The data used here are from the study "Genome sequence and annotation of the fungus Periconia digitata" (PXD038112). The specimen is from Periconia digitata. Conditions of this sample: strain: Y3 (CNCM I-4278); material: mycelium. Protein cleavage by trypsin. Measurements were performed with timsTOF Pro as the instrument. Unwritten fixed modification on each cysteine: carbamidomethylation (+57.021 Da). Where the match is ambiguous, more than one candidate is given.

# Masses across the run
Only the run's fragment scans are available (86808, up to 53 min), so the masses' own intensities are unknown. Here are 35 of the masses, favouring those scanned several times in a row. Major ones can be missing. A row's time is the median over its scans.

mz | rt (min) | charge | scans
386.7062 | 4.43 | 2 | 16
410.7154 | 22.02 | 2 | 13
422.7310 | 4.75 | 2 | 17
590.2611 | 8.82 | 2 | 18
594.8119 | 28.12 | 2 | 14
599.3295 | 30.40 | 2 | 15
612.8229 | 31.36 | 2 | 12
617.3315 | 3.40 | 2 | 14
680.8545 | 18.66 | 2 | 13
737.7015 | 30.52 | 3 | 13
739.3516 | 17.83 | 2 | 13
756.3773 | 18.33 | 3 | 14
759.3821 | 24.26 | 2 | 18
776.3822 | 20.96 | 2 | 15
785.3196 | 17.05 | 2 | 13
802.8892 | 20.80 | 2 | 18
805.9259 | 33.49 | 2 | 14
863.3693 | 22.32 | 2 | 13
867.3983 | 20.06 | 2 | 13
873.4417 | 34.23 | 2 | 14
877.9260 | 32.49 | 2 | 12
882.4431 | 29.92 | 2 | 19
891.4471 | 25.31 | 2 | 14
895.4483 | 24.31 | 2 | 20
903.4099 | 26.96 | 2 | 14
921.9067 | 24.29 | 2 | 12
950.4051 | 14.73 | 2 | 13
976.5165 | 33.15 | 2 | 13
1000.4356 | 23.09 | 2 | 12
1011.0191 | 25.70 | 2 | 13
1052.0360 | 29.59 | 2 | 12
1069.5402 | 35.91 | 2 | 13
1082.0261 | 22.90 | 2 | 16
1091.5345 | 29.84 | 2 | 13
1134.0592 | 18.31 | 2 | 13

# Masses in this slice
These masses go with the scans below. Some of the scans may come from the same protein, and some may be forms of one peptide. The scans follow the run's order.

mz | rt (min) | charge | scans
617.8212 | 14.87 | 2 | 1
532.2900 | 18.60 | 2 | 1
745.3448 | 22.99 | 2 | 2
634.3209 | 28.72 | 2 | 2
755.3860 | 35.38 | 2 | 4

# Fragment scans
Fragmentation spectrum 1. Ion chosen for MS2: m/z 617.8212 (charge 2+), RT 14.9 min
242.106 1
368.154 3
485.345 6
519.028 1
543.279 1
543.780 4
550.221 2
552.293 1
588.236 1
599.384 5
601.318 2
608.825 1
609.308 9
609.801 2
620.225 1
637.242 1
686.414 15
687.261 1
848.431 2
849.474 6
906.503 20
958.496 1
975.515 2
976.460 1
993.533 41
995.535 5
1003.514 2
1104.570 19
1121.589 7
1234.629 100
Assigned peaks:
m/z 485.345: y4
m/z 599.384: y5 +N
m/z 686.414: y6 +S
m/z 849.474: y7 +Y
m/z 906.503: y8 +G
m/z 993.533: y9 +S
m/z 1121.589: y10 +Q
m/z 975.515: y9-H2O
m/z 1104.570: y10-NH3
m/z 552.293: y10-H2O++
m/z 368.154: b4-H2O
m/z 608.825: precursor-H2O++
m/z 609.308: precursor-NH3++
m/z 1234.629: precursor
Possible peptides: {"[+42.0106]-AQSGYSNPLKK": "99%"}
Source protein: Ras-domain-containing protein (PDIGIT_LOCUS1923, A0A9W4U4I9)

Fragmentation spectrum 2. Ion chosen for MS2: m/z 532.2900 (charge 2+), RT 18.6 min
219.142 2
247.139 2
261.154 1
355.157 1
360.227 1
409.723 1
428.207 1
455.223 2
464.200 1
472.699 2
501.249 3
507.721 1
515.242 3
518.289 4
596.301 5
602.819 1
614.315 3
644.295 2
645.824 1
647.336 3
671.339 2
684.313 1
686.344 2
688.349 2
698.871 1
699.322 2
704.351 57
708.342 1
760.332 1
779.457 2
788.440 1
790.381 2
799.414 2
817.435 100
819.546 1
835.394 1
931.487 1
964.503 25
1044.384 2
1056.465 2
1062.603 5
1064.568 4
Assigned peaks:
m/z 518.289: y5
m/z 647.336: y6 +E
m/z 704.351: y7 +G
m/z 817.435: y8 +L
m/z 964.503: y9 +F
m/z 247.139: b2 +VF
m/z 360.227: b3 +L
m/z 686.344: y7-H2O
Possible peptides: {"VFLGEQSVGK": "99%"}
Source protein: Ras-domain-containing protein (PDIGIT_LOCUS1923, A0A9W4U4I9)

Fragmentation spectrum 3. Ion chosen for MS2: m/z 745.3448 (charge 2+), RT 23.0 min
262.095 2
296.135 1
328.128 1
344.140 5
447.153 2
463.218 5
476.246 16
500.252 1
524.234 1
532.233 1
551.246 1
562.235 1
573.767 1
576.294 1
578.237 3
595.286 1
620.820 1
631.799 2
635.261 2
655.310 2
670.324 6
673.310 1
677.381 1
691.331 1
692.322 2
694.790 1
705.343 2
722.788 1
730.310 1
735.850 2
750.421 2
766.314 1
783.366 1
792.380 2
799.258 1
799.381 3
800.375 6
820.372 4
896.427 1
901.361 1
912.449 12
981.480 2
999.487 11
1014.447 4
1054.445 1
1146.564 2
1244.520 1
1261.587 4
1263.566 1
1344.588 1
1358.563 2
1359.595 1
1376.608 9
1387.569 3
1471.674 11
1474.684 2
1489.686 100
Assigned peaks:
m/z 476.246: y4
m/z 670.324: y6 +GH
m/z 799.381: y7 +E
m/z 912.449: y8 +L
m/z 999.487: y9 +S
m/z 500.252: y9++
m/z 1146.564: y10 +F
m/z 1261.587: y11 +D
m/z 1376.608: y12 +D
m/z 344.140: b3 +LDD
m/z 578.237: b5 +FS
m/z 691.331: b6 +L
m/z 820.372: b7 +E
m/z 1014.447: b9 +GH
m/z 981.480: y9-H2O
m/z 1359.595: y12-NH3
m/z 673.310: b6-H2O
m/z 1489.686: precursor
m/z 463.218: int DFSL
Possible peptides: {"LDDFSLEGHPMTK": "99%"}
Source protein: Phytanoyl-CoA dioxygenase (PDIGIT_LOCUS6020, A0A9W4UB52)

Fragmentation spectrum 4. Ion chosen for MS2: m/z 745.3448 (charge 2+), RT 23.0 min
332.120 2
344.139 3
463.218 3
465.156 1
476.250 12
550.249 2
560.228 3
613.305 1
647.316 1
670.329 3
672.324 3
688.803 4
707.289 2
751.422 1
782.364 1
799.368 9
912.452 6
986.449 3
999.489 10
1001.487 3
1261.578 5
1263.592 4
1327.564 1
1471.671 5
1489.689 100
The same precursor as scan 3 and at about the same time. The peaks in common include scan 3's b3, y4, y6, y7, y8, y9 and y11.
Assigned peaks:
m/z 476.250: y4
m/z 613.305: y5 +H
m/z 670.329: y6 +G
m/z 799.368: y7 +E
m/z 912.452: y8 +L
m/z 999.489: y9 +S
m/z 1261.578: y11 +DF
m/z 688.803: y12++ +D
m/z 344.139: b3 +LDD
m/z 560.228: b5-H2O
m/z 1489.689: precursor
m/z 463.218: int DFSL
m/z 465.156: int DDFS
Possible peptides: {"LDDFSLEGHPMTK": "99%"}
Source protein: Phytanoyl-CoA dioxygenase (PDIGIT_LOCUS6020, A0A9W4UB52)

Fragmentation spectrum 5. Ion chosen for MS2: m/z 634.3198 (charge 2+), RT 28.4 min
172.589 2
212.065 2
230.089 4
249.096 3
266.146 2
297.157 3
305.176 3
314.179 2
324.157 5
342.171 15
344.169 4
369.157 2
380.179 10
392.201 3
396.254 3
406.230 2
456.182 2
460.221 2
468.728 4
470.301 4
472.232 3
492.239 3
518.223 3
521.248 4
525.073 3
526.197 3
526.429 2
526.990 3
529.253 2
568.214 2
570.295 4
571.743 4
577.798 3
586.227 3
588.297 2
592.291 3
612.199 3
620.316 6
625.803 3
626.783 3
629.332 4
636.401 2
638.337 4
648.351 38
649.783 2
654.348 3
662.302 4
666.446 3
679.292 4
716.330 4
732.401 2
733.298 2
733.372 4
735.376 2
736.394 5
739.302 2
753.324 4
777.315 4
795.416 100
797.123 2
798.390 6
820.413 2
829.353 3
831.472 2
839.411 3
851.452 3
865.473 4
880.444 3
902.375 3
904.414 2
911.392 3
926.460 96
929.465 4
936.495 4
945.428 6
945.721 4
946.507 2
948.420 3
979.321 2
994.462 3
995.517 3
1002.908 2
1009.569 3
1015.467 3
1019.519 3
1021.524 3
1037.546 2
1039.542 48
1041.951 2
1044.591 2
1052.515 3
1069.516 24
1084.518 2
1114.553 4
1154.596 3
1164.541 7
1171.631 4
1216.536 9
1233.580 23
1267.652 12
Assigned peaks:
m/z 305.176: y3 +SAK
m/z 406.230: y4 +T
m/z 648.351: y6 +IE
m/z 795.416: y7 +F
m/z 926.460: y8 +M
m/z 1039.542: y9 +L
m/z 342.171: b3 +NNL
m/z 733.372: b6 +MFI
m/z 1021.524: y9-H2O
m/z 212.065: b2-NH3
m/z 456.182: b4-NH3
m/z 716.330: b6-NH3
m/z 945.428: b8-H2O
m/z 314.179: a3
m/z 625.803: precursor-NH3++
Possible peptides: {"NNLMFIETSAK": "99%"}
Source protein: Ras-domain-containing protein (PDIGIT_LOCUS1923, A0A9W4U4I9)

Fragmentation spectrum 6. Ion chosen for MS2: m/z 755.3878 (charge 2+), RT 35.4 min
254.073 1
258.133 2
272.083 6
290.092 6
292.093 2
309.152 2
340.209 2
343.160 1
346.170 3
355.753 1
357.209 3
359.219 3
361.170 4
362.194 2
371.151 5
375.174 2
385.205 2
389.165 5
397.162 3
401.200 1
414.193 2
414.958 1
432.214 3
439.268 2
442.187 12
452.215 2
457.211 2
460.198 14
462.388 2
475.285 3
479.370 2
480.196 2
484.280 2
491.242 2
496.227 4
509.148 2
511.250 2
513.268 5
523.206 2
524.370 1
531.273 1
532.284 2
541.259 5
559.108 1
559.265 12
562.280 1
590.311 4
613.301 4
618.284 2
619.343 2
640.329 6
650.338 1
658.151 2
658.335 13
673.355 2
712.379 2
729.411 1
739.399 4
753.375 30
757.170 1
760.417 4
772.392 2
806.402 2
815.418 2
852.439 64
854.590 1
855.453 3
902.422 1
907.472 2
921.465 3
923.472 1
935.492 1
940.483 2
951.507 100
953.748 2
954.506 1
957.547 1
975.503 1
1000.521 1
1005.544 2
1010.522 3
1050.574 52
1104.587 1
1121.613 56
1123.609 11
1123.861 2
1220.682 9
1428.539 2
Assigned peaks:
m/z 475.285: y4
m/z 590.311: y5 +D
m/z 753.375: y6 +Y
m/z 852.439: y7 +V
m/z 951.507: y8 +V
m/z 1050.574: y9 +V
m/z 1121.613: y10 +A
m/z 1220.682: y11 +V
m/z 290.092: b3 +DSS
m/z 389.165: b4 +V
m/z 460.198: b5 +A
m/z 559.265: b6 +V
m/z 658.335: b7 +V
m/z 1104.587: y10-NH3
m/z 272.083: b3-H2O
m/z 371.151: b4-H2O
m/z 442.187: b5-H2O
m/z 541.259: b6-H2O
m/z 640.329: b7-H2O
m/z 739.399: b8-H2O
m/z 361.170: a4
m/z 531.273: a6
m/z 357.209: int SVAV
Possible peptides: {"DSSVAVVVYDITNK": "99%"}
Source protein: Ras-domain-containing protein (PDIGIT_LOCUS1923, A0A9W4U4I9)

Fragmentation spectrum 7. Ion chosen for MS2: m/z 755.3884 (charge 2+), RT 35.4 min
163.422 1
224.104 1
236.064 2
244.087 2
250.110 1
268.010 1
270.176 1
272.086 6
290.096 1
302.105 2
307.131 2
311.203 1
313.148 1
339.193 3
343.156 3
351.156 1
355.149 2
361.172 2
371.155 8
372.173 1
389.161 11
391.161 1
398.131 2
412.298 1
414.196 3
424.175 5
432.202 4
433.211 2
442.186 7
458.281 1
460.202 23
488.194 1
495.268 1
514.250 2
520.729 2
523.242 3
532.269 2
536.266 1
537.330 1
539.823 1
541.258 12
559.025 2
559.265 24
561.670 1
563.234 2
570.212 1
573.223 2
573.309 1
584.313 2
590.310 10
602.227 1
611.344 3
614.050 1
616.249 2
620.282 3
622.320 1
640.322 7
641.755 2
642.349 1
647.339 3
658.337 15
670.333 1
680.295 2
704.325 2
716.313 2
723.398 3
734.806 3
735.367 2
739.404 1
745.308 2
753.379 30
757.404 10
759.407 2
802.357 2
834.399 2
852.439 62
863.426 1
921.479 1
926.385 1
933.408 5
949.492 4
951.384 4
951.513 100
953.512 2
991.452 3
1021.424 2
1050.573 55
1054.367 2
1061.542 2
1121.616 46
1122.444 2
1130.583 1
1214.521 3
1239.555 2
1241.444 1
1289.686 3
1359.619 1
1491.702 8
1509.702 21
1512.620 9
Same precursor as scan 6 and at about the same time. Shared peaks include that scan's b6, b7, y5, y6, y7, y8, y9 and y10.
Assigned peaks:
m/z 590.310: y5
m/z 753.379: y6 +Y
m/z 852.439: y7 +V
m/z 951.513: y8 +V
m/z 1050.573: y9 +V
m/z 1121.616: y10 +A
m/z 290.096: b3 +DSS
m/z 389.161: b4 +V
m/z 460.202: b5 +A
m/z 559.265: b6 +V
m/z 658.337: b7 +V
m/z 757.404: b8 +V
m/z 735.367: y6-H2O
m/z 1289.686: y12-H2O
m/z 272.086: b3-H2O
m/z 371.155: b4-H2O
m/z 442.186: b5-H2O
m/z 541.258: b6-H2O
m/z 640.322: b7-H2O
m/z 739.404: b8-H2O
m/z 1130.583: b11-H2O
m/z 361.172: a4
Possible peptides: {"DSSVAVVVYDITNK": "99%"}
Source protein: Ras-domain-containing protein (PDIGIT_LOCUS1923, A0A9W4U4I9)

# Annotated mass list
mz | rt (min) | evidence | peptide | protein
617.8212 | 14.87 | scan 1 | [+42.0106]-AQSGYSNPLKK | Ras-domain-containing protein (A0A9W4U4I9)
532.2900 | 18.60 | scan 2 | VFLGEQSVGK | Ras-domain-containing protein (A0A9W4U4I9)
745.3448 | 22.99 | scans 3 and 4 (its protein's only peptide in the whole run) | LDDFSLEGHPMTK | Phytanoyl-CoA dioxygenase (A0A9W4UB52) (rests on one peptide)
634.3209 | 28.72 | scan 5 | NNLMFIETSAK | Ras-domain-containing protein (A0A9W4U4I9)
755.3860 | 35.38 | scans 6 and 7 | DSSVAVVVYDITNK | Ras-domain-containing protein (A0A9W4U4I9)

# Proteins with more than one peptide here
- Scans 1, 2, 5, 6 and 7: 4 peptides of Ras-domain-containing protein (PDIGIT_LOCUS1923, A0A9W4U4I9). These scans cover residues 2-12, 16-25, 84-97 and 147-157 of its 205 residues.